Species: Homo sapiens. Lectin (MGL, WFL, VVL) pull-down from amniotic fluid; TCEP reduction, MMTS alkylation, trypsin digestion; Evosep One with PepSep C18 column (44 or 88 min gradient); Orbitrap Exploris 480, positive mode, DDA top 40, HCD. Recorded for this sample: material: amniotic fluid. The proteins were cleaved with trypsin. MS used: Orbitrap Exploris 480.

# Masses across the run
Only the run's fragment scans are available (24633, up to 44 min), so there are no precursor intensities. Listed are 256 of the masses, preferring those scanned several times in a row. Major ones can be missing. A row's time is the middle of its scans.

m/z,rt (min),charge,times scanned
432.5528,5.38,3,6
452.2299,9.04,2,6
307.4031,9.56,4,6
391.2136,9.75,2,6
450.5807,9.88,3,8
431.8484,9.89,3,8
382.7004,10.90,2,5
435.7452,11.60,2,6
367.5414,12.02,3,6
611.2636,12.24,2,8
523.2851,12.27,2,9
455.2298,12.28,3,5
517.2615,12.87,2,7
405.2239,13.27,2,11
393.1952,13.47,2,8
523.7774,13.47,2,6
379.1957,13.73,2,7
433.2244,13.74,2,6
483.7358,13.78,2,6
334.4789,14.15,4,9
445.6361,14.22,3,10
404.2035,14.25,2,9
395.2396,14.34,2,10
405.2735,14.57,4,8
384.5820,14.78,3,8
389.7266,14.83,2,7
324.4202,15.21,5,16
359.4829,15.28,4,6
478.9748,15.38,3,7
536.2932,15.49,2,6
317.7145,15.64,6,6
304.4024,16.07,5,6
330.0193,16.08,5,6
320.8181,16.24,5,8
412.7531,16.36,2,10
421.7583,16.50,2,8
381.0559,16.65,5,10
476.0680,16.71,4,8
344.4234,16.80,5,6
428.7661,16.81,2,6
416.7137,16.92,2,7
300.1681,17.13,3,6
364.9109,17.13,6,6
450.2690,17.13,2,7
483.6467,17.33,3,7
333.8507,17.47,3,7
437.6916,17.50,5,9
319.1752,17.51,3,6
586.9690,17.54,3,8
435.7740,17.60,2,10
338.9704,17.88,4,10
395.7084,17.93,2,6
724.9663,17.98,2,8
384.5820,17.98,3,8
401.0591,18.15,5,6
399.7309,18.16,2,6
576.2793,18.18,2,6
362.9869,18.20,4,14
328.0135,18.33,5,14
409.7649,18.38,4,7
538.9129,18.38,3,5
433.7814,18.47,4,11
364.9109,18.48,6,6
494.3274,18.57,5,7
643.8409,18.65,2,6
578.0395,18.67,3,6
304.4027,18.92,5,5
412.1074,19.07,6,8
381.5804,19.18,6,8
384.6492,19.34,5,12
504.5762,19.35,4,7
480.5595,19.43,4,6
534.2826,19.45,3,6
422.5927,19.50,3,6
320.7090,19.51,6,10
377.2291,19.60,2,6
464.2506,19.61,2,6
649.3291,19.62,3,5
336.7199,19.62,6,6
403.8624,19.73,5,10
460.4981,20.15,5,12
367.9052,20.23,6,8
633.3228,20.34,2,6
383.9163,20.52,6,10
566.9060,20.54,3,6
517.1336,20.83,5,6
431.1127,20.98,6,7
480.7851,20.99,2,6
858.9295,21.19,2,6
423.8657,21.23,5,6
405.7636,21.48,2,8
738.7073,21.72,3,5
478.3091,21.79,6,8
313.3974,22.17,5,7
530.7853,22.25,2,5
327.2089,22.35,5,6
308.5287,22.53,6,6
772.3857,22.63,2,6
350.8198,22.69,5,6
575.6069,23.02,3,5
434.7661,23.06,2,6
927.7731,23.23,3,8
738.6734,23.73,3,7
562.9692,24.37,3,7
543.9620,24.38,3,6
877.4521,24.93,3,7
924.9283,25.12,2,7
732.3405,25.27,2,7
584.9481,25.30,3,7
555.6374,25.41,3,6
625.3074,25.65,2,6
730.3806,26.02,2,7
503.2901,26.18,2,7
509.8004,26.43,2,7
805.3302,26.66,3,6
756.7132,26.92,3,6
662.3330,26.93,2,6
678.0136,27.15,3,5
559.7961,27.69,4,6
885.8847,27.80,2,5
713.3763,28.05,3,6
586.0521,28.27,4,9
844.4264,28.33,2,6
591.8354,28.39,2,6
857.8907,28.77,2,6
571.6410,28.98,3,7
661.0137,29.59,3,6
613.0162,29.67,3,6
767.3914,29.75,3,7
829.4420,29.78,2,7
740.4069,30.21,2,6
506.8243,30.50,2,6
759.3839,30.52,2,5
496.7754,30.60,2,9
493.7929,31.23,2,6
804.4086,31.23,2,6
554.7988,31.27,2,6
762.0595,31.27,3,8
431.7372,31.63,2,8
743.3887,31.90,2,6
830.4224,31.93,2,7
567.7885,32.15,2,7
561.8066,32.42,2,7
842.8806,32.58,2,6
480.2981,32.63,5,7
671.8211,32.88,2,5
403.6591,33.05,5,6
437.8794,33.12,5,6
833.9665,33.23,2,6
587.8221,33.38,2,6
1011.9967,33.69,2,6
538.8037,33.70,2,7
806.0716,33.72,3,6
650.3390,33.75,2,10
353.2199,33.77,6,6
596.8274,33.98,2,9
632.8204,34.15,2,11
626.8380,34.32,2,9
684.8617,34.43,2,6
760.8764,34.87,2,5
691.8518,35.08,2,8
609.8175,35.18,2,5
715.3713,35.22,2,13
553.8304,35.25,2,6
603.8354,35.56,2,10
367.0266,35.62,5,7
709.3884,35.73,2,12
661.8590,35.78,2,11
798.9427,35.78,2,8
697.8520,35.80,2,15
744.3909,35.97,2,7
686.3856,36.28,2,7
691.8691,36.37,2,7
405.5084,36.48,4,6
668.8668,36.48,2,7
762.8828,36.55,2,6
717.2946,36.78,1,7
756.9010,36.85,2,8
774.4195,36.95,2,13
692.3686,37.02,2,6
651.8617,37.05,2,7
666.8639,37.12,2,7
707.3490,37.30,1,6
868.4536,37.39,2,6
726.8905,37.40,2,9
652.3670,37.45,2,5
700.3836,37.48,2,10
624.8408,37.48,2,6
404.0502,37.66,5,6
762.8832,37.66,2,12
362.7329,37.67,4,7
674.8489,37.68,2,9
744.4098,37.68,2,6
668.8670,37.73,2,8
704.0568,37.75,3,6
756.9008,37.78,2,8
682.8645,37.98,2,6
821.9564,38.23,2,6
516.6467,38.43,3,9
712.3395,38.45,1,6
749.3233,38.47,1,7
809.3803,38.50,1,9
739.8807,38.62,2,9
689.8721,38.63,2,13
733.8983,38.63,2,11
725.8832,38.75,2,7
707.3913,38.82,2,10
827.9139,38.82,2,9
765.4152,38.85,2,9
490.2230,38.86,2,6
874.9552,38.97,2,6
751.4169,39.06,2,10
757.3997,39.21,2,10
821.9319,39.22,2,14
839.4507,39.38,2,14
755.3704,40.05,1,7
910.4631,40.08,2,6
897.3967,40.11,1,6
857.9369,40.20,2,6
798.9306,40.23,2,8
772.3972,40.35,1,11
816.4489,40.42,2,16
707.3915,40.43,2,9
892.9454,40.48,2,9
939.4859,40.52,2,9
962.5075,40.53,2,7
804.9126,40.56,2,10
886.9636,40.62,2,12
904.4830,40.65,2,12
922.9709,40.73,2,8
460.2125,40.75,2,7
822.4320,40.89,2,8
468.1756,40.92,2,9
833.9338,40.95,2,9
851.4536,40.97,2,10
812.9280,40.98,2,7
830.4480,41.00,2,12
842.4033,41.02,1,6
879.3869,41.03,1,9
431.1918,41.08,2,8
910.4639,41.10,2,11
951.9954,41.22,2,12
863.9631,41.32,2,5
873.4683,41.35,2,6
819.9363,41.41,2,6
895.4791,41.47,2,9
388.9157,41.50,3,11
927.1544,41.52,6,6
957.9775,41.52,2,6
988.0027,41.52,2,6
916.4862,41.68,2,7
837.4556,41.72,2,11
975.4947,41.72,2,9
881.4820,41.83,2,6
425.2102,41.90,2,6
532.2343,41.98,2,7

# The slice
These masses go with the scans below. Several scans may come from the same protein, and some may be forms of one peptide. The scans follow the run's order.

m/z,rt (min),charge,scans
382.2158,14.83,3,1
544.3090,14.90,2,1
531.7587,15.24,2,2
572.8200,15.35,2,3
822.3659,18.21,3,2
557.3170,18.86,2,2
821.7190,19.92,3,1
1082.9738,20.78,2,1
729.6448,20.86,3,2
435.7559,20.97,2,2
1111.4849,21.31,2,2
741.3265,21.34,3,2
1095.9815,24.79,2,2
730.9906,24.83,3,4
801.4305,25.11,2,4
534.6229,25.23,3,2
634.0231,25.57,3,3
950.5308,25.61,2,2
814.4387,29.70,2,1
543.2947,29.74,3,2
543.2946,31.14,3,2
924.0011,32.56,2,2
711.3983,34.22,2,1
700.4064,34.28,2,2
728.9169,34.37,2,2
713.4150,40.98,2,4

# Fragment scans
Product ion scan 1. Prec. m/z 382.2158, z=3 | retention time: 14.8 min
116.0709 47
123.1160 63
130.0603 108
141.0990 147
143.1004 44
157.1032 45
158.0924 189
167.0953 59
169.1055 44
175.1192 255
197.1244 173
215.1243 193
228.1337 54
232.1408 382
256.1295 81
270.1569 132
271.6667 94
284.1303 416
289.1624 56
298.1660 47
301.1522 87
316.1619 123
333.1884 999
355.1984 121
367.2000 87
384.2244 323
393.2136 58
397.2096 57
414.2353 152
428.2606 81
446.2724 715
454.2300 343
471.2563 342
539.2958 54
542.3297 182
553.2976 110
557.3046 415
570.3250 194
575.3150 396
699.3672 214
Assignment: [+57.0215]-DKIGVELTGR
Chance of being right: 55%
Alternative assignments: DK[+57.0215]IGVELTGR 20%
The site of the modification is ambiguous.
From: Apolipoprotein B-100 (APOB, P04114), if the peptide is right
Peak labels, assuming the first: {"158.0924": "y1-NH3", "167.0953": "y3²⁺", "175.1192": "y1", "215.1243": "y4-NH3²⁺", "232.1408": "y2", "301.1522": "b2", "316.1619": "y3-NH3", "333.1884": "y3", "397.2096": "b3-NH3", "414.2353": "b3", "428.2606": "y4-H2O", "446.2724": "y4", "454.2300": "b4-NH3", "471.2563": "b4", "542.3297": "a5", "553.2976": "b5-NH3", "557.3046": "y5-H2O", "570.3250": "b5", "575.3150": "y5", "699.3672": "b6"}

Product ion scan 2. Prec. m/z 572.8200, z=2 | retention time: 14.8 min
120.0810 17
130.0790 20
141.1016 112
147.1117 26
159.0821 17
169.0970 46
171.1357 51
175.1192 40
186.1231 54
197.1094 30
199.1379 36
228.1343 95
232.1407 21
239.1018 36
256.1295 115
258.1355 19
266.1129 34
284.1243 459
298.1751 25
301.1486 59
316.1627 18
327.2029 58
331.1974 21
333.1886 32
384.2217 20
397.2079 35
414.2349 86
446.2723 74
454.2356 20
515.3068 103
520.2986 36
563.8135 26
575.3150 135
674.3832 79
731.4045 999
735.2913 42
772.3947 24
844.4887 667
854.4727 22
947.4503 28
Assignment: DK[+57.0215]IGVELTGR
Chance of being right: 70%
Alternative assignments: [+57.0215]-DKIGVELTGR 5%
The site of the modification is ambiguous.
From: Apolipoprotein B-100 (APOB, P04114), if the peptide is right
Peak labels, assuming the first: {"175.1192": "y1", "232.1407": "y2", "284.1243": "b2-NH3", "301.1486": "b2", "316.1627": "y3-NH3", "333.1886": "y3", "397.2079": "b3-NH3", "414.2349": "b3", "446.2723": "y4", "515.3068": "y9²⁺", "563.8135": "precursor-H2O²⁺", "575.3150": "y5", "674.3832": "y6", "731.4045": "y7", "844.4887": "y8"}

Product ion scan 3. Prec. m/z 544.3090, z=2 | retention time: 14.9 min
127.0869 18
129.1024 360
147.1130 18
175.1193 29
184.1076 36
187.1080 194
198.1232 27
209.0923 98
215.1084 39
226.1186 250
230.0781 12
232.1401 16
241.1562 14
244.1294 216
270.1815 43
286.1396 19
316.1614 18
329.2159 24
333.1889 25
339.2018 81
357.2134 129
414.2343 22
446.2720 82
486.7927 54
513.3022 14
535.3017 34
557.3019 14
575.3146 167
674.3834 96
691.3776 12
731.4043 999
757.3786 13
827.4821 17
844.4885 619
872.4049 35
Assignment: DKIGVELTGR
Chance of being right: 99%
From: Apolipoprotein B-100 (APOB, P04114)
Peak labels: {"175.1193": "y1", "226.1186": "b2-H2O", "232.1401": "y2", "244.1294": "b2", "270.1815": "int(IGV)", "286.1396": "int(GVE)", "316.1614": "y3-NH3", "329.2159": "a3", "333.1889": "y3", "339.2018": "b3-H2O", "357.2134": "b3", "414.2343": "b4", "446.2720": "y4", "486.7927": "y9²⁺", "513.3022": "b5", "535.3017": "precursor-H2O²⁺", "557.3019": "y5-H2O", "575.3146": "y5", "674.3834": "y6", "731.4043": "y7", "844.4885": "y8"}

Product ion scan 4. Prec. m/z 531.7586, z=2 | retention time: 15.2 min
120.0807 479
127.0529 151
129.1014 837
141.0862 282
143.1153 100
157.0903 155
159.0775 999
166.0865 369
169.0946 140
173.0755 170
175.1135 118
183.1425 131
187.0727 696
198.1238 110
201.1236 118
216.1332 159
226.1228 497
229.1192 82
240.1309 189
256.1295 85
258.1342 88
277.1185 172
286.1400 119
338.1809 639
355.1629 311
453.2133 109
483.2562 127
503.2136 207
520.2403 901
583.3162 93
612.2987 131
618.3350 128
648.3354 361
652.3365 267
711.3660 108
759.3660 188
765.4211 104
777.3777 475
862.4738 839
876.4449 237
Assignment: DAVEKPQEF
Chance of being right: 99%
From: Apolipoprotein B-100 (APOB, P04114)
Peak labels: {"120.0807": "immonium F", "159.0775": "a2", "166.0865": "y1", "187.0727": "b2", "201.1236": "int(VE-CO)", "229.1192": "int(VE)", "277.1185": "y2-H2O", "286.1400": "b3", "355.1629": "int(PQE)", "483.2562": "int(EKPQ)", "503.2136": "y4-NH3", "520.2403": "y4", "648.3354": "y5", "759.3660": "y6-H2O", "777.3777": "y6", "876.4449": "y7"}

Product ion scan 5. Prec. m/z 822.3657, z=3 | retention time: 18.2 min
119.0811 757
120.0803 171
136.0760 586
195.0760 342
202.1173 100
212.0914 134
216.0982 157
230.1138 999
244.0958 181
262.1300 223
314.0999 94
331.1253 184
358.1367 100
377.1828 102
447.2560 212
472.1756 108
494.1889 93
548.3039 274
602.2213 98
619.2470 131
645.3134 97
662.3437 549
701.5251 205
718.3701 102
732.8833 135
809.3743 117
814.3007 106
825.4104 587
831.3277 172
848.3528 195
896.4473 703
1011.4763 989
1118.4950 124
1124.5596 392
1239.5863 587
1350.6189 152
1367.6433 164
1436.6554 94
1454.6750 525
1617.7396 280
Assignment: TQFNNNEYSQDLDAYNTK[+57.0215]DK
Chance of being right: 60%
Alternative assignments: TQFNNNEYSQDLDAYNTKD[+57.0215]K 10%
The site of the modification is ambiguous.
From: Apolipoprotein B-100 (APOB, P04114), if the peptide is right
Peak labels, assuming the first: {"120.0803": "immonium F", "136.0760": "immonium Y", "202.1173": "a2", "216.0982": "int(SQ)", "230.1138": "b2", "331.1253": "int(SQD)", "358.1367": "int(NNE)", "377.1828": "b3", "447.2560": "y3", "472.1756": "int(NNNE)", "494.1889": "int(NEYS)", "548.3039": "y4", "662.3437": "y5", "809.3743": "y13²⁺", "825.4104": "y6", "831.3277": "b7-NH3", "848.3528": "b7", "896.4473": "y7", "1011.4763": "y8", "1118.4950": "y18²⁺", "1124.5596": "y9", "1239.5863": "y10", "1350.6189": "y11-NH3", "1367.6433": "y11", "1436.6554": "y12-H2O", "1454.6750": "y12", "1617.7396": "y13"}

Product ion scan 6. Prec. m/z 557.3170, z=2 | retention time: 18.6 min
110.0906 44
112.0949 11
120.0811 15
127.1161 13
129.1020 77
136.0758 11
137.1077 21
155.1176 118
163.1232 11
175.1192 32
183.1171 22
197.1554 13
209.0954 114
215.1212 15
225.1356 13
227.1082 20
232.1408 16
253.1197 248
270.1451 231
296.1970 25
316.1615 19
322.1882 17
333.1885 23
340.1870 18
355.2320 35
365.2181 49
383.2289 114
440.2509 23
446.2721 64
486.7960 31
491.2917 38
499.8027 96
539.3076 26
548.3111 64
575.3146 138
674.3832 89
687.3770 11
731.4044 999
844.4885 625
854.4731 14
Relative to scan 3, this peptide measures about 26.02 Da heavier. Recurring here: that scan's y2, y3, y4, y5, y6, y7, y8 and y9²⁺. Moved by the same mass: that scan's b2 to 270.1451, b3 to 383.2289, b4 to 440.2509.
Assignment: [+26.0157]-DKIGVELTGR
Chance of being right: 85%
From: Apolipoprotein B-100 (APOB, P04114)
Peak labels: {"175.1192": "y1", "232.1408": "y2", "253.1197": "b2-NH3", "270.1451": "b2", "316.1615": "y3-NH3", "333.1885": "y3", "355.2320": "a3", "365.2181": "b3-H2O", "383.2289": "b3", "440.2509": "b4", "446.2721": "y4", "486.7960": "y9²⁺", "548.3111": "precursor-H2O²⁺", "575.3146": "y5", "674.3832": "y6", "731.4044": "y7", "844.4885": "y8"}

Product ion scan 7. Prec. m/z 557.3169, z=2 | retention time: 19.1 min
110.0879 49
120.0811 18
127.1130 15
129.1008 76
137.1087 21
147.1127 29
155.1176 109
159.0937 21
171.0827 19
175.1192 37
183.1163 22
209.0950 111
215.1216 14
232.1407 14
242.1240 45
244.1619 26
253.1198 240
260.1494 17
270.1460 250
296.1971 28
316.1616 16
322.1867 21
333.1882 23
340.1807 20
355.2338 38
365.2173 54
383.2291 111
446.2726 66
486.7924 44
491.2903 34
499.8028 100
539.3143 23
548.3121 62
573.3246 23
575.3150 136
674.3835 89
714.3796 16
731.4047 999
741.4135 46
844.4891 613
The same precursor as scan 6. Shared peaks include that scan's y2, y3, y4, y5, y6, y7, y8 and y9²⁺.
Assignment: [+26.0157]-DKIGVELTGR
Chance of being right: 85%
From: Apolipoprotein B-100 (APOB, P04114)
Peak labels: {"175.1192": "y1", "232.1407": "y2", "253.1198": "b2-NH3", "270.1460": "b2", "316.1616": "y3-NH3", "333.1882": "y3", "355.2338": "a3", "365.2173": "b3-H2O", "383.2291": "b3", "446.2726": "y4", "486.7924": "y9²⁺", "539.3143": "b5", "548.3121": "precursor-H2O²⁺", "575.3150": "y5", "674.3835": "y6", "714.3796": "y7-NH3", "731.4047": "y7", "844.4891": "y8"}

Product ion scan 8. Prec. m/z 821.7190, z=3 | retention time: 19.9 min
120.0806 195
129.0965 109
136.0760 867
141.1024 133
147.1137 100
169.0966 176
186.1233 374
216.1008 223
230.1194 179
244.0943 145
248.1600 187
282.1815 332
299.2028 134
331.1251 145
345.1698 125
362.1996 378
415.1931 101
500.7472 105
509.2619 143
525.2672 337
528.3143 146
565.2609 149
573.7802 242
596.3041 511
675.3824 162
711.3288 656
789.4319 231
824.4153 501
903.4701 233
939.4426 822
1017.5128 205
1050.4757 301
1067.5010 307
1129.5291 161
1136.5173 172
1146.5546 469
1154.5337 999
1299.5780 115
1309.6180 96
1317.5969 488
Assignment: LK[+57.0215]TQFNNNEYSQDLDAYNTK
Chance of being right: 65%
Alternative assignments: [+57.0215]-LKTQFNNNEYSQDLDAYNTK 10%
The site of the modification is ambiguous.
From: Apolipoprotein B-100 (APOB, P04114), if the peptide is right
Peak labels, assuming the first: {"120.0806": "immonium F", "136.0760": "immonium Y", "141.1024": "b2-H2O²⁺", "147.1137": "y1", "244.0943": "int(NE)", "248.1600": "y2", "282.1815": "b2-NH3", "331.1251": "int(SQD)", "362.1996": "y3", "500.7472": "b8-NH3²⁺", "509.2619": "b8²⁺", "525.2672": "y4", "528.3143": "b4", "573.7802": "b9²⁺", "596.3041": "y5", "675.3824": "b5", "711.3288": "y6", "789.4319": "b6", "824.4153": "y7", "903.4701": "b7", "939.4426": "y8", "1017.5128": "b8", "1050.4757": "y9-NH3", "1067.5010": "y9", "1129.5291": "b9-NH3", "1136.5173": "y10-H2O", "1146.5546": "b9", "1154.5337": "y10", "1299.5780": "y11-H2O", "1309.6180": "b10", "1317.5969": "y11"}

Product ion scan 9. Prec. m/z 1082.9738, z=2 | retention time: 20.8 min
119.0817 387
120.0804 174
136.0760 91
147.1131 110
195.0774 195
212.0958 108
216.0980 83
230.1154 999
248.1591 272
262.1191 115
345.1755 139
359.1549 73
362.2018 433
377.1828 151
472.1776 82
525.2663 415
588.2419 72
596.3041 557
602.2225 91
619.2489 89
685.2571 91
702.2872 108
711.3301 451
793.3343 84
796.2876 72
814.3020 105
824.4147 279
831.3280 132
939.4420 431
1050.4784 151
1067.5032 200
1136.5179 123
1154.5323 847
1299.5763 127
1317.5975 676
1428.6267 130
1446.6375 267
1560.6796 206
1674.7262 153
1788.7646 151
Assignment: TQFNNNEYSQDLDAYNTK
Chance of being right: 99%
From: Apolipoprotein B-100 (APOB, P04114)
Peak labels: {"120.0804": "immonium F", "136.0760": "immonium Y", "147.1131": "y1", "216.0980": "int(SQ)", "230.1154": "b2", "248.1591": "y2", "262.1191": "int(FN)", "345.1755": "y3-NH3", "362.2018": "y3", "377.1828": "b3", "472.1776": "int(NNNE)", "525.2663": "y4", "588.2419": "b5-NH3", "596.3041": "y5", "702.2872": "b6-NH3", "711.3301": "y6", "824.4147": "y7", "831.3280": "b7-NH3", "939.4420": "y8", "1050.4784": "y9-NH3", "1067.5032": "y9", "1136.5179": "y10-H2O", "1154.5323": "y10", "1299.5763": "y11-H2O", "1317.5975": "y11", "1428.6267": "y12-H2O", "1446.6375": "y12", "1560.6796": "y13", "1674.7262": "y14", "1788.7646": "y15"}

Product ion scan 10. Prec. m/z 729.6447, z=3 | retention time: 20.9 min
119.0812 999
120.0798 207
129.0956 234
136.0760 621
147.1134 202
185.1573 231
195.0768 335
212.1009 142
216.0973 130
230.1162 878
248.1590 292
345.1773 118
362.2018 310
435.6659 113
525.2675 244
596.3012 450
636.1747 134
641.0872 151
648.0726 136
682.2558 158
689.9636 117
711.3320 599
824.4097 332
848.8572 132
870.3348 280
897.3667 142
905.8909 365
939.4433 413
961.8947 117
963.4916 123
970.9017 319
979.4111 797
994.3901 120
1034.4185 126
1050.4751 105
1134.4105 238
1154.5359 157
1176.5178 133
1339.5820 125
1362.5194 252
Against scan 9, this peptide measures about 21.98 Da heavier. The peaks in common include scan 9's y2, y3, y4, y5, y6, y7, y8 and y10.
Assignment: TQFNNNEYSQDLDAYNTK with a sodium ion in place of a proton (+21.982 Da); the site is not settled
Chance of being right: 90%
From: Apolipoprotein B-100 (APOB, P04114)
Peak labels: {"120.0798": "immonium F", "136.0760": "immonium Y", "147.1134": "y1", "212.1009": "b2-H2O", "216.0973": "int(SQ)", "230.1162": "b2", "248.1590": "y2", "345.1773": "y3-NH3", "362.2018": "y3", "525.2675": "y4", "596.3012": "y5", "711.3320": "y6", "824.4097": "y7", "848.8572": "y14²⁺", "870.3348": "b7", "897.3667": "y15-NH3²⁺", "905.8909": "y15²⁺", "939.4433": "y8", "970.9017": "y16-NH3²⁺", "979.4111": "y16²⁺", "1050.4751": "y9-NH3", "1154.5359": "y10"}

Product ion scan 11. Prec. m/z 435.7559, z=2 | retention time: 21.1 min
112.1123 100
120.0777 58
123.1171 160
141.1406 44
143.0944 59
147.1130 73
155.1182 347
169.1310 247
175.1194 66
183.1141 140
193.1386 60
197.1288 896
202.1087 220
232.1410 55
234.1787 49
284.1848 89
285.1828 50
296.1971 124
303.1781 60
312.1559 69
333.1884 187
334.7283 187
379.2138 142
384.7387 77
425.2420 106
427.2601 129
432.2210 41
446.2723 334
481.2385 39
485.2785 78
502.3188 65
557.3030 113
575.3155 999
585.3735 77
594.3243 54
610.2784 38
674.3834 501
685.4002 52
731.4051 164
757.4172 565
Against scan 7, the neutral mass is about 243.12 Da lighter. The peaks in common include that scan's y1, y2, y3, y4, y5, y6 and y7. Moved by the same mass: that scan's b5 to 296.1971 (b3 here).
Assignment: [+26.0157]-IGVELTGR
Chance of being right: 85%
From: Apolipoprotein B-100 (APOB, P04114)
Peak labels: {"112.1123": "a1", "169.1310": "a2", "175.1194": "y1", "197.1288": "b2", "232.1410": "y2", "296.1971": "b3", "333.1884": "y3", "425.2420": "b4", "446.2723": "y4", "557.3030": "y5-H2O", "575.3155": "y5", "674.3834": "y6", "731.4051": "y7"}

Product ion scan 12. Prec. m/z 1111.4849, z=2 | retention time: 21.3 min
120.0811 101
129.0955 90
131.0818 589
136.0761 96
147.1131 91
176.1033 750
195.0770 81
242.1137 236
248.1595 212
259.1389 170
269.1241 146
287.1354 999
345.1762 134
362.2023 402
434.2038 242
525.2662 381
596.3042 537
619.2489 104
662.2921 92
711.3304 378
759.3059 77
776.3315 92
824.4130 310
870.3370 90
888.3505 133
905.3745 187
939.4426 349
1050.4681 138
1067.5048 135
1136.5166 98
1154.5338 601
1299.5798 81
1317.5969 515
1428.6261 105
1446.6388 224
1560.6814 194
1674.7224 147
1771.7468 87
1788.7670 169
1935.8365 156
Relative to scan 9, this peptide measures about 57.02 Da heavier. Shared peaks include that scan's y8, y9, y10, y11, y12, y13, y14 and y15. Moved by the same mass: that scan's b2 to 287.1354, b3 to 434.2038.
Assignment: [+57.0215]-TQFNNNEYSQDLDAYNTK
Chance of being right: 55%
From: Apolipoprotein B-100 (APOB, P04114), if the peptide is right
Peak labels: {"120.0811": "immonium F", "131.0818": "a1", "136.0761": "immonium Y", "147.1131": "y1", "248.1595": "y2", "259.1389": "a2", "269.1241": "b2-H2O", "287.1354": "b2", "345.1762": "y3-NH3", "362.2023": "y3", "434.2038": "b3", "525.2662": "y4", "596.3042": "y5", "662.2921": "b5", "711.3304": "y6", "759.3059": "b6-NH3", "776.3315": "b6", "824.4130": "y7", "888.3505": "b7-NH3", "905.3745": "b7", "939.4426": "y8", "1050.4681": "y9-NH3", "1067.5048": "y9", "1136.5166": "y10-H2O", "1154.5338": "y10", "1299.5798": "y11-H2O", "1317.5969": "y11", "1428.6261": "y12-H2O", "1446.6388": "y12", "1560.6814": "y13", "1674.7224": "y14", "1771.7468": "y15-NH3", "1788.7670": "y15", "1935.8365": "y16"}

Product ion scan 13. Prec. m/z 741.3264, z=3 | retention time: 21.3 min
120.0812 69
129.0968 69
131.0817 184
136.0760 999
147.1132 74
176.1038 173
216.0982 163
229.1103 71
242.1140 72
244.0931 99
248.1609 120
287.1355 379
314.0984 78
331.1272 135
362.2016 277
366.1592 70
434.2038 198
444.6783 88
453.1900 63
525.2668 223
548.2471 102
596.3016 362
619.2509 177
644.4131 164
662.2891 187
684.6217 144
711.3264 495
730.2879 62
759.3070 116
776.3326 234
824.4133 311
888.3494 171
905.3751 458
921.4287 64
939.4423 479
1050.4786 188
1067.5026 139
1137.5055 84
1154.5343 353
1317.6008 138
Relative to scan 9, this peptide measures about 57.02 Da heavier. Recurring here: scan 9's y4, y5, y6, y7, y8, y9, y10 and y11. Moved by the same mass: that scan's b2 to 287.1355, b3 to 434.2038.
Assignment: [+57.0215]-TQFNNNEYSQDLDAYNTK
Chance of being right: 65%
From: Apolipoprotein B-100 (APOB, P04114), if the peptide is right
Peak labels: {"120.0812": "immonium F", "131.0817": "a1", "136.0760": "immonium Y", "147.1132": "y1", "216.0982": "int(SQ)", "244.0931": "int(NE)", "248.1609": "y2", "287.1355": "b2", "331.1272": "int(SQD)", "362.2016": "y3", "434.2038": "b3", "525.2668": "y4", "548.2471": "b4", "596.3016": "y5", "662.2891": "b5", "711.3264": "y6", "759.3070": "b6-NH3", "776.3326": "b6", "824.4133": "y7", "888.3494": "b7-NH3", "905.3751": "b7", "921.4287": "y8-H2O", "939.4423": "y8", "1050.4786": "y9-NH3", "1067.5026": "y9", "1137.5055": "y10-NH3", "1154.5343": "y10", "1317.6008": "y11"}

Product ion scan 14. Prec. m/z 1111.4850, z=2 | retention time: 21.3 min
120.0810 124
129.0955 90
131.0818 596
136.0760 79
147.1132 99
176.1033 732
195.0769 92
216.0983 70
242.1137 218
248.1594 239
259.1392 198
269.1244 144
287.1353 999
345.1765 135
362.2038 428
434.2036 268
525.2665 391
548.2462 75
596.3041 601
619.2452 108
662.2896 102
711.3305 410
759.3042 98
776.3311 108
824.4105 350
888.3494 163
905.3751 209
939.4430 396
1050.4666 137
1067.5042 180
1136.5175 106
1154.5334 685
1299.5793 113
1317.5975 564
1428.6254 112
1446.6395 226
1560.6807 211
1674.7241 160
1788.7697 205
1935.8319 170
Assignment: [+57.0215]-TQFNNNEYSQDLDAYNTK
Chance of being right: 50%
From: Apolipoprotein B-100 (APOB, P04114), if the peptide is right
Peak labels: {"120.0810": "immonium F", "131.0818": "a1", "136.0760": "immonium Y", "147.1132": "y1", "216.0983": "int(SQ)", "248.1594": "y2", "259.1392": "a2", "269.1244": "b2-H2O", "287.1353": "b2", "345.1765": "y3-NH3", "362.2038": "y3", "434.2036": "b3", "525.2665": "y4", "548.2462": "b4", "596.3041": "y5", "662.2896": "b5", "711.3305": "y6", "759.3042": "b6-NH3", "776.3311": "b6", "824.4105": "y7", "888.3494": "b7-NH3", "905.3751": "b7", "939.4430": "y8", "1050.4666": "y9-NH3", "1067.5042": "y9", "1136.5175": "y10-H2O", "1154.5334": "y10", "1299.5793": "y11-H2O", "1317.5975": "y11", "1428.6254": "y12-H2O", "1446.6395": "y12", "1560.6807": "y13", "1674.7241": "y14", "1788.7697": "y15", "1935.8319": "y16"}

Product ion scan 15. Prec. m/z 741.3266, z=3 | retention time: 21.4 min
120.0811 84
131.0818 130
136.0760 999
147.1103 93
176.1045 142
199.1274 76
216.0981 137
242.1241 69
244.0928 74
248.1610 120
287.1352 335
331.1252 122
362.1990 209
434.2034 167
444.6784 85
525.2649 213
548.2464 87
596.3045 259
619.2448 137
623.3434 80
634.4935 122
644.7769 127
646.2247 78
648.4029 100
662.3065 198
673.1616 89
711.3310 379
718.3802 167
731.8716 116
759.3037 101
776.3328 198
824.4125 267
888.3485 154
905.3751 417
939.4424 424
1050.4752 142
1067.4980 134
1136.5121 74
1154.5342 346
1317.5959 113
Relative to scan 9, the neutral mass is about 57.02 Da heavier. Recurring here: scan 9's y4, y5, y6, y7, y8, y9, y10 and y11. Moved by the same mass: scan 9's b2 to 287.1352, b3 to 434.2034.
Assignment: [+57.0215]-TQFNNNEYSQDLDAYNTK
Chance of being right: 70%
From: Apolipoprotein B-100 (APOB, P04114), if the peptide is right
Peak labels: {"120.0811": "immonium F", "131.0818": "a1", "136.0760": "immonium Y", "147.1103": "y1", "216.0981": "int(SQ)", "244.0928": "int(NE)", "248.1610": "y2", "287.1352": "b2", "331.1252": "int(SQD)", "434.2034": "b3", "525.2649": "y4", "548.2464": "b4", "596.3045": "y5", "711.3310": "y6", "759.3037": "b6-NH3", "776.3328": "b6", "824.4125": "y7", "888.3485": "b7-NH3", "905.3751": "b7", "939.4424": "y8", "1050.4752": "y9-NH3", "1067.4980": "y9", "1136.5121": "y10-H2O", "1154.5342": "y10", "1317.5959": "y11"}

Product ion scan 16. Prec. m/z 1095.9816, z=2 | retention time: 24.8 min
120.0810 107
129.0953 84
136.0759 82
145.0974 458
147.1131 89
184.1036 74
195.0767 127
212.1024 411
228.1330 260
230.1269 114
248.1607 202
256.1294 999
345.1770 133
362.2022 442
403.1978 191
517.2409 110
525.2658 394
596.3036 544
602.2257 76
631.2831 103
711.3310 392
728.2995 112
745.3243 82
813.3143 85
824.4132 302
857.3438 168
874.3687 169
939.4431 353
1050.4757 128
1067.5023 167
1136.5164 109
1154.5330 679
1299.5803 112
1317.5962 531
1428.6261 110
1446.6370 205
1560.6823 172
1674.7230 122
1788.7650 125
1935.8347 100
Against scan 9, this peptide measures about 26.02 Da heavier. Shared peaks include scan 9's y8, y9, y10, y11, y12, y13, y14 and y15. Shifted by that mass: that scan's b2 to 256.1294, b3 to 403.1978.
Assignment: [+26.0157]-TQFNNNEYSQDLDAYNTK
Chance of being right: 55%
From: Apolipoprotein B-100 (APOB, P04114), if the peptide is right
Peak labels: {"120.0810": "immonium F", "136.0759": "immonium Y", "147.1131": "y1", "228.1330": "a2", "248.1607": "y2", "256.1294": "b2", "345.1770": "y3-NH3", "362.2022": "y3", "403.1978": "b3", "517.2409": "b4", "525.2658": "y4", "596.3036": "y5", "631.2831": "b5", "711.3310": "y6", "728.2995": "b6-NH3", "745.3243": "b6", "824.4132": "y7", "857.3438": "b7-NH3", "874.3687": "b7", "939.4431": "y8", "1050.4757": "y9-NH3", "1067.5023": "y9", "1136.5164": "y10-H2O", "1154.5330": "y10", "1299.5803": "y11-H2O", "1317.5962": "y11", "1428.6261": "y12-H2O", "1446.6370": "y12", "1560.6823": "y13", "1674.7230": "y14", "1788.7650": "y15", "1935.8347": "y16"}

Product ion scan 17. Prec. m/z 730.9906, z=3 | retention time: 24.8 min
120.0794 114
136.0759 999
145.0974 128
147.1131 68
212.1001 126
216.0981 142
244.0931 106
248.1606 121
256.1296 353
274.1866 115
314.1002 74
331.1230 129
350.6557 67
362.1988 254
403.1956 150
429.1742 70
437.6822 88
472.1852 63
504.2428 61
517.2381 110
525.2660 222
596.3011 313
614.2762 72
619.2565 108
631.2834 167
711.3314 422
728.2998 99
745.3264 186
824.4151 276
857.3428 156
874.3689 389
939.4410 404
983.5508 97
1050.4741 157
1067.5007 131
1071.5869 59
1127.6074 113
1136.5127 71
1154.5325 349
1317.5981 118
Compared with scan 9, the neutral mass is about 26.02 Da heavier. Shared peaks include scan 9's y4, y5, y6, y7, y8, y9, y10 and y11. Shifted by that mass: scan 9's b2 to 256.1296, b3 to 403.1956.
Assignment: [+26.0157]-TQFNNNEYSQDLDAYNTK
Chance of being right: 85%
From: Apolipoprotein B-100 (APOB, P04114)
Peak labels: {"120.0794": "immonium F", "136.0759": "immonium Y", "147.1131": "y1", "216.0981": "int(SQ)", "244.0931": "int(NE)", "248.1606": "y2", "256.1296": "b2", "331.1230": "int(SQD)", "403.1956": "b3", "517.2381": "b4", "525.2660": "y4", "596.3011": "y5", "631.2834": "b5", "711.3314": "y6", "728.2998": "b6-NH3", "745.3264": "b6", "824.4151": "y7", "857.3428": "b7-NH3", "874.3689": "b7", "939.4410": "y8", "1050.4741": "y9-NH3", "1067.5007": "y9", "1136.5127": "y10-H2O", "1154.5325": "y10", "1317.5981": "y11"}

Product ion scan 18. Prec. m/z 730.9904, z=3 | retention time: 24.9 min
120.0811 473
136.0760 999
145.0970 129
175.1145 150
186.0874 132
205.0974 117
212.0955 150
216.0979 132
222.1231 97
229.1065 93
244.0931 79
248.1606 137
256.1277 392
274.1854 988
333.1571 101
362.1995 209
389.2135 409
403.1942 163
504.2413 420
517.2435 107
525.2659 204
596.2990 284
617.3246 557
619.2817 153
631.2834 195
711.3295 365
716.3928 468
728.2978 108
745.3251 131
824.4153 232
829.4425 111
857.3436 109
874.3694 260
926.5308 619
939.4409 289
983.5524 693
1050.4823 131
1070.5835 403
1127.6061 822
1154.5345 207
Same precursor as scan 17 and at about the same time. Recurring here: that scan's b7, y2, y4, y5, y6, y7, y8 and y10.
Assignment: [+26.0157]-TQFNNNEYSQDLDAYNTK
Chance of being right: 85%
From: Apolipoprotein B-100 (APOB, P04114)
Peak labels: {"120.0811": "immonium F", "136.0760": "immonium Y", "216.0979": "int(SQ)", "244.0931": "int(NE)", "248.1606": "y2", "256.1277": "b2", "362.1995": "y3", "403.1942": "b3", "517.2435": "b4", "525.2659": "y4", "596.2990": "y5", "631.2834": "b5", "711.3295": "y6", "728.2978": "b6-NH3", "745.3251": "b6", "824.4153": "y7", "857.3436": "b7-NH3", "874.3694": "b7", "939.4409": "y8", "1050.4823": "y9-NH3", "1154.5345": "y10"}

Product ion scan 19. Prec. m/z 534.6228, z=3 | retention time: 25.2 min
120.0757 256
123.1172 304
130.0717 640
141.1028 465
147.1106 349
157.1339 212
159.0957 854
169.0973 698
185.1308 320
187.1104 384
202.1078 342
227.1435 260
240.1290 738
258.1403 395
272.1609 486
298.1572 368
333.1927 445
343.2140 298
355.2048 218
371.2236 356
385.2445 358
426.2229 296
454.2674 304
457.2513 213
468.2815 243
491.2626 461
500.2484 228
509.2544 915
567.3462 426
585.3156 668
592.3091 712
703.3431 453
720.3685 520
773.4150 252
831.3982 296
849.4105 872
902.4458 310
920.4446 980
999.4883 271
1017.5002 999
Assignment: VSALLTPAEQTGTWK
Chance of being right: 99%
From: Apolipoprotein B-100 (APOB, P04114)
Peak labels: {"147.1106": "y1", "169.0973": "b2-H2O", "187.1104": "b2", "272.1609": "int(SAL)", "333.1927": "y2", "371.2236": "b4", "385.2445": "int(SALL)", "491.2626": "y4", "500.2484": "y9-H2O²⁺", "509.2544": "y9²⁺", "567.3462": "b6-H2O", "592.3091": "y5", "703.3431": "y6-NH3", "720.3685": "y6", "831.3982": "y7-H2O", "849.4105": "y7", "902.4458": "y8-H2O", "920.4446": "y8", "999.4883": "y9-H2O", "1017.5002": "y9"}

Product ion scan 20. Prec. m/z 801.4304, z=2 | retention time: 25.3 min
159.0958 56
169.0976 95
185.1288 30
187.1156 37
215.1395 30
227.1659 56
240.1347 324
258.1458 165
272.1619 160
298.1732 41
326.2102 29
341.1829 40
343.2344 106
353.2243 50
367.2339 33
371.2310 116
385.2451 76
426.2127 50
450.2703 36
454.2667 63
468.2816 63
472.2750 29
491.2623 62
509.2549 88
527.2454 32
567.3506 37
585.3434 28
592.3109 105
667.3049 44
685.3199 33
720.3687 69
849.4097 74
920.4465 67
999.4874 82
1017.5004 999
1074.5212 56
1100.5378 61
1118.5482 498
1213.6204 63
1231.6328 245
The same neutral mass as scan 19, in a different charge state and at about the same time. Recurring here: scan 19's b4, y4, y5, y6, y7, y8, y9 and y9²⁺.
Assignment: VSALLTPAEQTGTWK
Chance of being right: 99%
From: Apolipoprotein B-100 (APOB, P04114)
Peak labels: {"169.0976": "b2-H2O", "185.1288": "int(AL)", "215.1395": "int(LT)", "240.1347": "b3-H2O", "258.1458": "b3", "272.1619": "int(SAL)", "343.2344": "a4", "371.2310": "b4", "385.2451": "int(SALL)", "491.2623": "y4", "509.2549": "y9²⁺", "527.2454": "int(PAEQT)", "567.3506": "b6-H2O", "592.3109": "y5", "720.3687": "y6", "849.4097": "y7", "920.4465": "y8", "999.4874": "y9-H2O", "1017.5004": "y9", "1100.5378": "y10-H2O", "1118.5482": "y10", "1213.6204": "y11-H2O", "1231.6328": "y11"}

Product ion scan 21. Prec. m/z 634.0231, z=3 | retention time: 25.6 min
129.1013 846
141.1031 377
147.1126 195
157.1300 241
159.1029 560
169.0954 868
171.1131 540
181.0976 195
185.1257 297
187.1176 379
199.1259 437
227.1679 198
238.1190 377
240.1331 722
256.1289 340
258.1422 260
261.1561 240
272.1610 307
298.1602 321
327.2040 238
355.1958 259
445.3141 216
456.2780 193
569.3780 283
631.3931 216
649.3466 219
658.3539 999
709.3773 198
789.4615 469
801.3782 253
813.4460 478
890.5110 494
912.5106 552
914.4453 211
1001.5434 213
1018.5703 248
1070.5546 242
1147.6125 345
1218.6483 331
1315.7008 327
Against scan 19, the neutral mass is about 298.20 Da heavier. The peaks in common include that scan's y1. Moved by the same mass: that scan's y2 to 631.3931 (y4 here), y4 to 789.4615 (y6 here), y5 to 890.5110 (y7 here), y6 to 1018.5703 (y8 here), y7 to 1147.6125 (y9 here).
Assignment: VSALLTPAEQTGTWK[+57.0215]LK
Chance of being right: 75%
From: Apolipoprotein B-100 (APOB, P04114), if the peptide is right
Peak labels: {"129.1013": "y1-H2O", "147.1126": "y1", "169.0954": "b2-H2O", "240.1331": "b3-H2O", "258.1422": "b3", "272.1610": "int(SAL)", "445.3141": "y3", "631.3931": "y4", "649.3466": "y11-H2O²⁺", "658.3539": "y11²⁺", "789.4615": "y6", "813.4460": "y14-NH3²⁺", "890.5110": "y7", "1001.5434": "y8-NH3", "1018.5703": "y8", "1147.6125": "y9", "1218.6483": "y10", "1315.7008": "y11"}

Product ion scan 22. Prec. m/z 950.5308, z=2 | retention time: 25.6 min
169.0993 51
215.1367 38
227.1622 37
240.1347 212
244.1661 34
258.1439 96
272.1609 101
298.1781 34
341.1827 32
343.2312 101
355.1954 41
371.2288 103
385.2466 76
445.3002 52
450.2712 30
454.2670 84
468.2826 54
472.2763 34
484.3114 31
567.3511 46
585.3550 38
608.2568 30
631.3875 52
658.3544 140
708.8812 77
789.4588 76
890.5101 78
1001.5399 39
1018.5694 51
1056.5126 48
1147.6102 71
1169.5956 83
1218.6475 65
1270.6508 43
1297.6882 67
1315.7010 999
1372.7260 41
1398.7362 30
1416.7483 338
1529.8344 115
Relative to scan 19, the neutral mass is about 298.20 Da heavier. The peaks in common include that scan's b4. Moved by the same mass: that scan's y2 to 631.3875 (y4 here), y4 to 789.4588 (y6 here), y5 to 890.5101 (y7 here), y6 to 1018.5694 (y8 here), y7 to 1147.6102 (y9 here).
Assignment: VSALLTPAEQTGTWK[+57.0215]LK
Chance of being right: 70%
From: Apolipoprotein B-100 (APOB, P04114), if the peptide is right
Peak labels: {"169.0993": "b2-H2O", "240.1347": "b3-H2O", "258.1439": "b3", "272.1609": "int(SAL)", "343.2312": "a4", "371.2288": "b4", "385.2466": "int(SALL)", "484.3114": "b5", "567.3511": "b6-H2O", "585.3550": "b6", "631.3875": "y4", "658.3544": "y11²⁺", "708.8812": "y12²⁺", "789.4588": "y6", "890.5101": "y7", "1001.5399": "y8-NH3", "1018.5694": "y8", "1147.6102": "y9", "1218.6475": "y10", "1297.6882": "y11-H2O", "1315.7010": "y11", "1398.7362": "y12-H2O", "1416.7483": "y12", "1529.8344": "y13"}

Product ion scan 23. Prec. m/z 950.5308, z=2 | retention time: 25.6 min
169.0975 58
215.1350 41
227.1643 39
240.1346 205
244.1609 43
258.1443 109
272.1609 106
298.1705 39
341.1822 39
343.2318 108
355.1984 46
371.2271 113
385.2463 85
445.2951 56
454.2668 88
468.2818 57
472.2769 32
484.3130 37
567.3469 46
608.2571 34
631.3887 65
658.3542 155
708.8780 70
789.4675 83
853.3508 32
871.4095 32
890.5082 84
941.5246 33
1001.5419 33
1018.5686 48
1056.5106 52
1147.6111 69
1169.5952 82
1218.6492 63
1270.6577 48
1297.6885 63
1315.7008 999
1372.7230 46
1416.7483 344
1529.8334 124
Relative to scan 19, the neutral mass is about 298.20 Da heavier. Recurring here: that scan's b4. Moved by the same mass: that scan's y2 to 631.3887 (y4 here), y4 to 789.4675 (y6 here), y5 to 890.5082 (y7 here), y6 to 1018.5686 (y8 here), y7 to 1147.6111 (y9 here).
Assignment: VSALLTPAEQTGTWK[+57.0215]LK
Chance of being right: 70%
From: Apolipoprotein B-100 (APOB, P04114), if the peptide is right
Peak labels: {"169.0975": "b2-H2O", "240.1346": "b3-H2O", "258.1443": "b3", "272.1609": "int(SAL)", "343.2318": "a4", "371.2271": "b4", "385.2463": "int(SALL)", "484.3130": "b5", "567.3469": "b6-H2O", "631.3887": "y4", "658.3542": "y11²⁺", "708.8780": "y12²⁺", "789.4675": "y6", "890.5082": "y7", "941.5246": "precursor-H2O²⁺", "1001.5419": "y8-NH3", "1018.5686": "y8", "1147.6111": "y9", "1218.6492": "y10", "1297.6885": "y11-H2O", "1315.7008": "y11", "1416.7483": "y12", "1529.8334": "y13"}

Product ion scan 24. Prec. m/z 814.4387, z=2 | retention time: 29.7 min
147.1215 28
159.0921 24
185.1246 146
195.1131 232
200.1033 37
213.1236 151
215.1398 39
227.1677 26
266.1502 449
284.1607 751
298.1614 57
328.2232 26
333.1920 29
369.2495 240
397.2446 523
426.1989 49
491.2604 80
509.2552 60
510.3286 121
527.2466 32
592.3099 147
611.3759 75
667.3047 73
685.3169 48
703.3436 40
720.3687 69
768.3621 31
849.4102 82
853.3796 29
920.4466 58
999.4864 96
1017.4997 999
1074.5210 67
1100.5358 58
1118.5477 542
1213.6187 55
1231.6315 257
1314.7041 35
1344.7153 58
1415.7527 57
Against scan 19, the neutral mass is about 26.02 Da heavier. Recurring here: scan 19's y2, y4, y5, y6, y7, y8, y9 and y9²⁺. Moved by the same mass: scan 19's b2 to 213.1236, b4 to 397.2446.
Assignment: [+26.0157]-VSALLTPAEQTGTWK
Chance of being right: 90%
From: Apolipoprotein B-100 (APOB, P04114)
Peak labels: {"159.0921": "immonium W", "195.1131": "b2-H2O", "213.1236": "b2", "215.1398": "int(LT)", "266.1502": "b3-H2O", "284.1607": "b3", "328.2232": "int(LLT)", "333.1920": "y2", "369.2495": "a4", "397.2446": "b4", "426.1989": "int(PAEQ)", "491.2604": "y4", "509.2552": "y9²⁺", "510.3286": "b5", "527.2466": "int(PAEQT)", "592.3099": "y5", "611.3759": "b6", "703.3436": "y6-NH3", "720.3687": "y6", "849.4102": "y7", "920.4466": "y8", "999.4864": "y9-H2O", "1017.4997": "y9", "1100.5358": "y10-H2O", "1118.5477": "y10", "1213.6187": "y11-H2O", "1231.6315": "y11", "1344.7153": "y12", "1415.7527": "y13"}

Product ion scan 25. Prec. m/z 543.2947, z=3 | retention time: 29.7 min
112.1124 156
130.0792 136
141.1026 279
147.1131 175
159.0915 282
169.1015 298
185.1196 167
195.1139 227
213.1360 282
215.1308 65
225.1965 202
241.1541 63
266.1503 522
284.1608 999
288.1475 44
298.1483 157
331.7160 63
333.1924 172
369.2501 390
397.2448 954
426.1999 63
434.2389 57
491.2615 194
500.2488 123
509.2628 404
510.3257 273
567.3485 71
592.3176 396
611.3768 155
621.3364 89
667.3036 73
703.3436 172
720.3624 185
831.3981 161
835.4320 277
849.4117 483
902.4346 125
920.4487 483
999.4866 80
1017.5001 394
Same neutral mass as scan 24, at another charge and at about the same time. Recurring here: scan 24's b5, b6, y2, y4, y6, y7, y8 and y9.
Assignment: [+26.0157]-VSALLTPAEQTGTWK
Chance of being right: 90%
From: Apolipoprotein B-100 (APOB, P04114)
Peak labels: {"147.1131": "y1", "159.0915": "immonium W", "195.1139": "b2-H2O", "266.1503": "b3-H2O", "284.1608": "b3", "288.1475": "y5-NH3²⁺", "333.1924": "y2", "369.2501": "a4", "397.2448": "b4", "426.1999": "int(PAEQ)", "434.2389": "y3", "491.2615": "y4", "500.2488": "y9-H2O²⁺", "510.3257": "b5", "611.3768": "b6", "703.3436": "y6-NH3", "720.3624": "y6", "831.3981": "y7-H2O", "849.4117": "y7", "902.4346": "y8-H2O", "920.4487": "y8", "999.4866": "y9-H2O", "1017.5001": "y9"}

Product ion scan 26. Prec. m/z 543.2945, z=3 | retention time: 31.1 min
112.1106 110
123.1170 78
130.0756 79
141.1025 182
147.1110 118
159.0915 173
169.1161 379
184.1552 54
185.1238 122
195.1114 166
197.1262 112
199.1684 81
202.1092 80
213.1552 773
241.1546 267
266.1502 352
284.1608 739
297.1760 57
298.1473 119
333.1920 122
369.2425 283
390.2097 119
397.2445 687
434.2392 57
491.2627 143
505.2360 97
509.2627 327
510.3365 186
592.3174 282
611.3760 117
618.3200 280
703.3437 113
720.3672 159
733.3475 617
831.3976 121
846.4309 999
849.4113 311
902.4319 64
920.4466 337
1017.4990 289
Same precursor as scan 25. The peaks in common include that scan's y1, y2, y3, y4, y6, y7, y8 and y9.
Assignment: [+26.0157]-VSALLTPAEQTGTWK
Chance of being right: 90%
From: Apolipoprotein B-100 (APOB, P04114)
Peak labels: {"147.1110": "y1", "159.0915": "immonium W", "195.1114": "b2-H2O", "266.1502": "b3-H2O", "284.1608": "b3", "333.1920": "y2", "397.2445": "b4", "434.2392": "y3", "491.2627": "y4", "611.3760": "b6", "703.3437": "y6-NH3", "720.3672": "y6", "831.3976": "y7-H2O", "849.4113": "y7", "902.4319": "y8-H2O", "920.4466": "y8", "1017.4990": "y9"}

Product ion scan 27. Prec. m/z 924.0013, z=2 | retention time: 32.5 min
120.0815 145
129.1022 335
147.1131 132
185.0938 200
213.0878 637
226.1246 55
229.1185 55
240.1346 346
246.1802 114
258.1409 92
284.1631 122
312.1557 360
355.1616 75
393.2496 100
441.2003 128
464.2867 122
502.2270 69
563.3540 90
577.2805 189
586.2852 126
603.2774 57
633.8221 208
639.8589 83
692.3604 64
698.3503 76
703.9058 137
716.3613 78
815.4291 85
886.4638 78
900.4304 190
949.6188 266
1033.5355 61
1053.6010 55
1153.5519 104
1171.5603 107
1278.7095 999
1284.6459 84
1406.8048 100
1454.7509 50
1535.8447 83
Assignment: [+26.0157]-DAVEKPQEFTIVAFVK
Chance of being right: 75%
From: Apolipoprotein B-100 (APOB, P04114), if the peptide is right
Peak labels: {"120.0815": "immonium F", "129.1022": "y1-H2O", "147.1131": "y1", "185.0938": "a2", "213.0878": "b2", "229.1185": "int(VE)", "246.1802": "y2", "284.1631": "a3", "312.1557": "b3", "355.1616": "int(PQE)", "393.2496": "y3", "441.2003": "b4", "464.2867": "y4", "502.2270": "int(PQEF)", "563.3540": "y5", "577.2805": "b10-H2O²⁺", "586.2852": "b10²⁺", "603.2774": "int(PQEFT)", "633.8221": "b11-H2O²⁺", "639.8589": "y11²⁺", "692.3604": "b12²⁺", "703.9058": "y12²⁺", "716.3613": "int(PQEFTI)", "1053.6010": "y9", "1153.5519": "b10-H2O", "1171.5603": "b10", "1278.7095": "y11", "1284.6459": "b11", "1406.8048": "y12", "1454.7509": "b13", "1535.8447": "y13"}

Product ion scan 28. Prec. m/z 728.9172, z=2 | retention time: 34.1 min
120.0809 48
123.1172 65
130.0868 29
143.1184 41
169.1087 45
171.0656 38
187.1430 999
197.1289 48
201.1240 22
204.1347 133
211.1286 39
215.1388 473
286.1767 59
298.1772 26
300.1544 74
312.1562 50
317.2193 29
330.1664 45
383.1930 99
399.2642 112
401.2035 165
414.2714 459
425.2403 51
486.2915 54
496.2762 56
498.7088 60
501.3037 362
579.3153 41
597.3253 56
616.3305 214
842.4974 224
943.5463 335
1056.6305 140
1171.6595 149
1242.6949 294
Assignment: no reliable match

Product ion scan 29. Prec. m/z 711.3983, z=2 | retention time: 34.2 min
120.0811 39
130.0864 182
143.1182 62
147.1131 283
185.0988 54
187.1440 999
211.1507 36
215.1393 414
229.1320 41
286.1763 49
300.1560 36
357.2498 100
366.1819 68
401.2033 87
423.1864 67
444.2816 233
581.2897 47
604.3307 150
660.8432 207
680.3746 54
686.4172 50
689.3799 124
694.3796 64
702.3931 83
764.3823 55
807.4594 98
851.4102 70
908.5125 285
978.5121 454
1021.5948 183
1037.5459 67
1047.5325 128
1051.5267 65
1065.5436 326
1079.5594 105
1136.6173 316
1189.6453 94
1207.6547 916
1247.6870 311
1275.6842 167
Assignment: TLADLTLLDSPIK and a sodium ion in place of a proton (+21.982 Da), position not fixed by the fragments
Chance of being right: 90%
From: Apolipoprotein B-100 (APOB, P04114)
Peak labels: {"130.0864": "y1-NH3", "147.1131": "y1", "187.1440": "a2", "215.1393": "b2", "286.1763": "b3", "300.1560": "int(LAD)", "357.2498": "y3", "401.2033": "b4", "444.2816": "y4", "581.2897": "y5", "604.3307": "y11²⁺", "694.3796": "y6", "702.3931": "precursor-H2O²⁺", "807.4594": "y7", "908.5125": "y8", "978.5121": "b9", "1021.5948": "y9", "1037.5459": "a10", "1047.5325": "b10-H2O", "1065.5436": "b10", "1136.6173": "y10", "1189.6453": "y11-H2O", "1207.6547": "y11", "1247.6870": "a12", "1275.6842": "b12"}

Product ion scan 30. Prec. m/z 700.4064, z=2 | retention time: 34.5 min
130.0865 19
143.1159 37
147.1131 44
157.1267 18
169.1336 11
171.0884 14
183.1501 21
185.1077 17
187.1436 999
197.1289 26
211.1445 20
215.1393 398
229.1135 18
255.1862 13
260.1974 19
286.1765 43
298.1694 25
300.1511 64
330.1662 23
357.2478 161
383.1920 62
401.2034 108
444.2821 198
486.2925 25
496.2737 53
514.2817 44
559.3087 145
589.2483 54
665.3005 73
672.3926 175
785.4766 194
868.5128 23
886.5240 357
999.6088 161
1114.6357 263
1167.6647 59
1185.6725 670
Compared with scan 29, the neutral mass is about 21.98 Da lighter. Recurring here: that scan's b2, b3, b4, y1, y3 and y4. Shifted by that mass: that scan's y5 to 559.3087, y6 to 672.3926, y7 to 785.4766, y8 to 886.5240, y9 to 999.6088.
Assignment: TLADLTLLDSPIK
Chance of being right: 99%
From: Apolipoprotein B-100 (APOB, P04114)
Peak labels: {"130.0865": "y1-NH3", "147.1131": "y1", "183.1501": "int(PI-CO)", "187.1436": "a2", "197.1289": "b2-H2O", "211.1445": "int(PI)", "215.1393": "b2", "260.1974": "y2", "286.1765": "b3", "330.1662": "int(DLT)", "357.2478": "y3", "383.1920": "b4-H2O", "401.2034": "b4", "444.2821": "y4", "486.2925": "a5", "496.2737": "b5-H2O", "514.2817": "b5", "559.3087": "y5", "672.3926": "y6", "785.4766": "y7", "868.5128": "y8-H2O", "886.5240": "y8", "999.6088": "y9", "1114.6357": "y10", "1167.6647": "y11-H2O", "1185.6725": "y11"}

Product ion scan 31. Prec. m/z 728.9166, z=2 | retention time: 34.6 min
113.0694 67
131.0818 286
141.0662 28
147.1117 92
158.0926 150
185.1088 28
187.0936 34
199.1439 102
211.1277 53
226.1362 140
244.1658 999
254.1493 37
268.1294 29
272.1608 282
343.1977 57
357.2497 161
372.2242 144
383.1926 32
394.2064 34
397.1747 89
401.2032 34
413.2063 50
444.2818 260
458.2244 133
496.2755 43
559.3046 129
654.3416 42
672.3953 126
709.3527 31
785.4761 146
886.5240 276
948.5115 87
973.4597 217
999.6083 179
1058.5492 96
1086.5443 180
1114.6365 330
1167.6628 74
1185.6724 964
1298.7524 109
Compared with scan 30, this peptide measures about 57.02 Da heavier. The peaks in common include that scan's y4, y5, y6, y7, y8, y9, y10 and y11. Moved by the same mass: scan 30's b2 to 272.1608, b3 to 343.1977, b4 to 458.2244.
Assignment: [+57.0215]-TLADLTLLDSPIK
Chance of being right: 65%
From: Apolipoprotein B-100 (APOB, P04114), if the peptide is right
Peak labels: {"131.0818": "a1", "147.1117": "y1", "244.1658": "a2", "254.1493": "b2-H2O", "272.1608": "b2", "343.1977": "b3", "357.2497": "y3", "401.2032": "int(ADLT)", "413.2063": "int(LDSP)", "444.2818": "y4", "458.2244": "b4", "559.3046": "y5", "654.3416": "b6-H2O", "672.3953": "y6", "785.4761": "y7", "886.5240": "y8", "999.6083": "y9", "1114.6365": "y10", "1167.6628": "y11-H2O", "1185.6724": "y11", "1298.7524": "y12"}

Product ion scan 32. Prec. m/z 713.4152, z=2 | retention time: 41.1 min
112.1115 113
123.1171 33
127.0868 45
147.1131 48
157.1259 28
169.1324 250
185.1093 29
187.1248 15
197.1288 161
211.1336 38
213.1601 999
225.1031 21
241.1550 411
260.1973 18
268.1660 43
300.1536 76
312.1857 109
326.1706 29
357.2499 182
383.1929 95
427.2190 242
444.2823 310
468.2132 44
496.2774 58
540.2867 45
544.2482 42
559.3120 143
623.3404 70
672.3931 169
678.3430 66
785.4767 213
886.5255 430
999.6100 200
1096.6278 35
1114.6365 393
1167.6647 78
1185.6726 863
Against scan 30, this peptide measures about 26.02 Da heavier. Shared peaks include scan 30's y4, y5, y6, y7, y8, y9, y10 and y11. Moved by the same mass: that scan's b2 to 241.1550, b4 to 427.2190.
Assignment: [+26.0157]-TLADLTLLDSPIK
Chance of being right: 60%
From: Apolipoprotein B-100 (APOB, P04114), if the peptide is right
Peak labels: {"147.1131": "y1", "213.1601": "a2", "241.1550": "b2", "260.1973": "y2", "300.1536": "int(LAD)", "357.2499": "y3", "427.2190": "b4", "444.2823": "y4", "559.3120": "y5", "623.3404": "b6-H2O", "672.3931": "y6", "785.4767": "y7", "886.5255": "y8", "999.6100": "y9", "1096.6278": "y10-H2O", "1114.6365": "y10", "1167.6647": "y11-H2O", "1185.6726": "y11"}

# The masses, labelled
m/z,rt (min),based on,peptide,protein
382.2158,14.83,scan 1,[+57.0215]-DKIGVELTGR (uncertain),"APOB, if the peptide is right"
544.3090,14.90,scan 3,DKIGVELTGR,APOB
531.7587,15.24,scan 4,DAVEKPQEF,APOB
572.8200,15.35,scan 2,DK[+57.0215]IGVELTGR (uncertain),"APOB, if the peptide is right"
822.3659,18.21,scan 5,TQFNNNEYSQDLDAYNTK[+57.0215]DK (uncertain),"APOB, if the peptide is right"
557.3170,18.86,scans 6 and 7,[+26.0157]-DKIGVELTGR,APOB
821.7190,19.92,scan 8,LK[+57.0215]TQFNNNEYSQDLDAYNTK (uncertain),"APOB, if the peptide is right"
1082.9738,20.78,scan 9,TQFNNNEYSQDLDAYNTK,APOB
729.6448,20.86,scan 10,"TQFNNNEYSQDLDAYNTK and a sodium ion in place of a proton (+21.982 Da), position not fixed by the fragments",APOB
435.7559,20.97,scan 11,[+26.0157]-IGVELTGR,APOB
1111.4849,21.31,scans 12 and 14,[+57.0215]-TQFNNNEYSQDLDAYNTK (uncertain),"APOB, if the peptide is right"
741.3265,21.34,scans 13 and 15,[+57.0215]-TQFNNNEYSQDLDAYNTK (uncertain),"APOB, if the peptide is right"
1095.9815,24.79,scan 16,[+26.0157]-TQFNNNEYSQDLDAYNTK (uncertain),"APOB, if the peptide is right"
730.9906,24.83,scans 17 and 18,[+26.0157]-TQFNNNEYSQDLDAYNTK,APOB
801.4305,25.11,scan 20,VSALLTPAEQTGTWK,APOB
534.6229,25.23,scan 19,VSALLTPAEQTGTWK,APOB
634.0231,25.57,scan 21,VSALLTPAEQTGTWK[+57.0215]LK (uncertain),"APOB, if the peptide is right"
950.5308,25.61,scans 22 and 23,VSALLTPAEQTGTWK[+57.0215]LK (uncertain),"APOB, if the peptide is right"
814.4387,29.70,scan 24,[+26.0157]-VSALLTPAEQTGTWK,APOB
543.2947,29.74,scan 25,[+26.0157]-VSALLTPAEQTGTWK,APOB
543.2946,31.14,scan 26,[+26.0157]-VSALLTPAEQTGTWK,APOB
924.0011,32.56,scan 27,[+26.0157]-DAVEKPQEFTIVAFVK (uncertain),"APOB, if the peptide is right"
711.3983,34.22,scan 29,TLADLTLLDSPIK + a sodium ion in place of a proton (+21.982 Da) (site open),APOB
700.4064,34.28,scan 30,TLADLTLLDSPIK,APOB
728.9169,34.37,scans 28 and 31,[+57.0215]-TLADLTLLDSPIK (uncertain),"APOB, if the peptide is right"
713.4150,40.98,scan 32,[+26.0157]-TLADLTLLDSPIK (uncertain),"APOB, if the peptide is right"

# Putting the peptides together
- Scans 3, 4, 6, 7, 9, 10, 11, 17, 18, 19, 20, 24, 25, 26, 29 and 30: 6 peptides of Apolipoprotein B-100 (APOB, P04114). These scans cover residues 1968-1982, 1985-2025 and 2044-2052 of its 4563 residues. Scans 1, 2, 5, 8, 12, 13, 14, 15, 16, 21, 22, 23, 27, 31 and 32 may belong here too.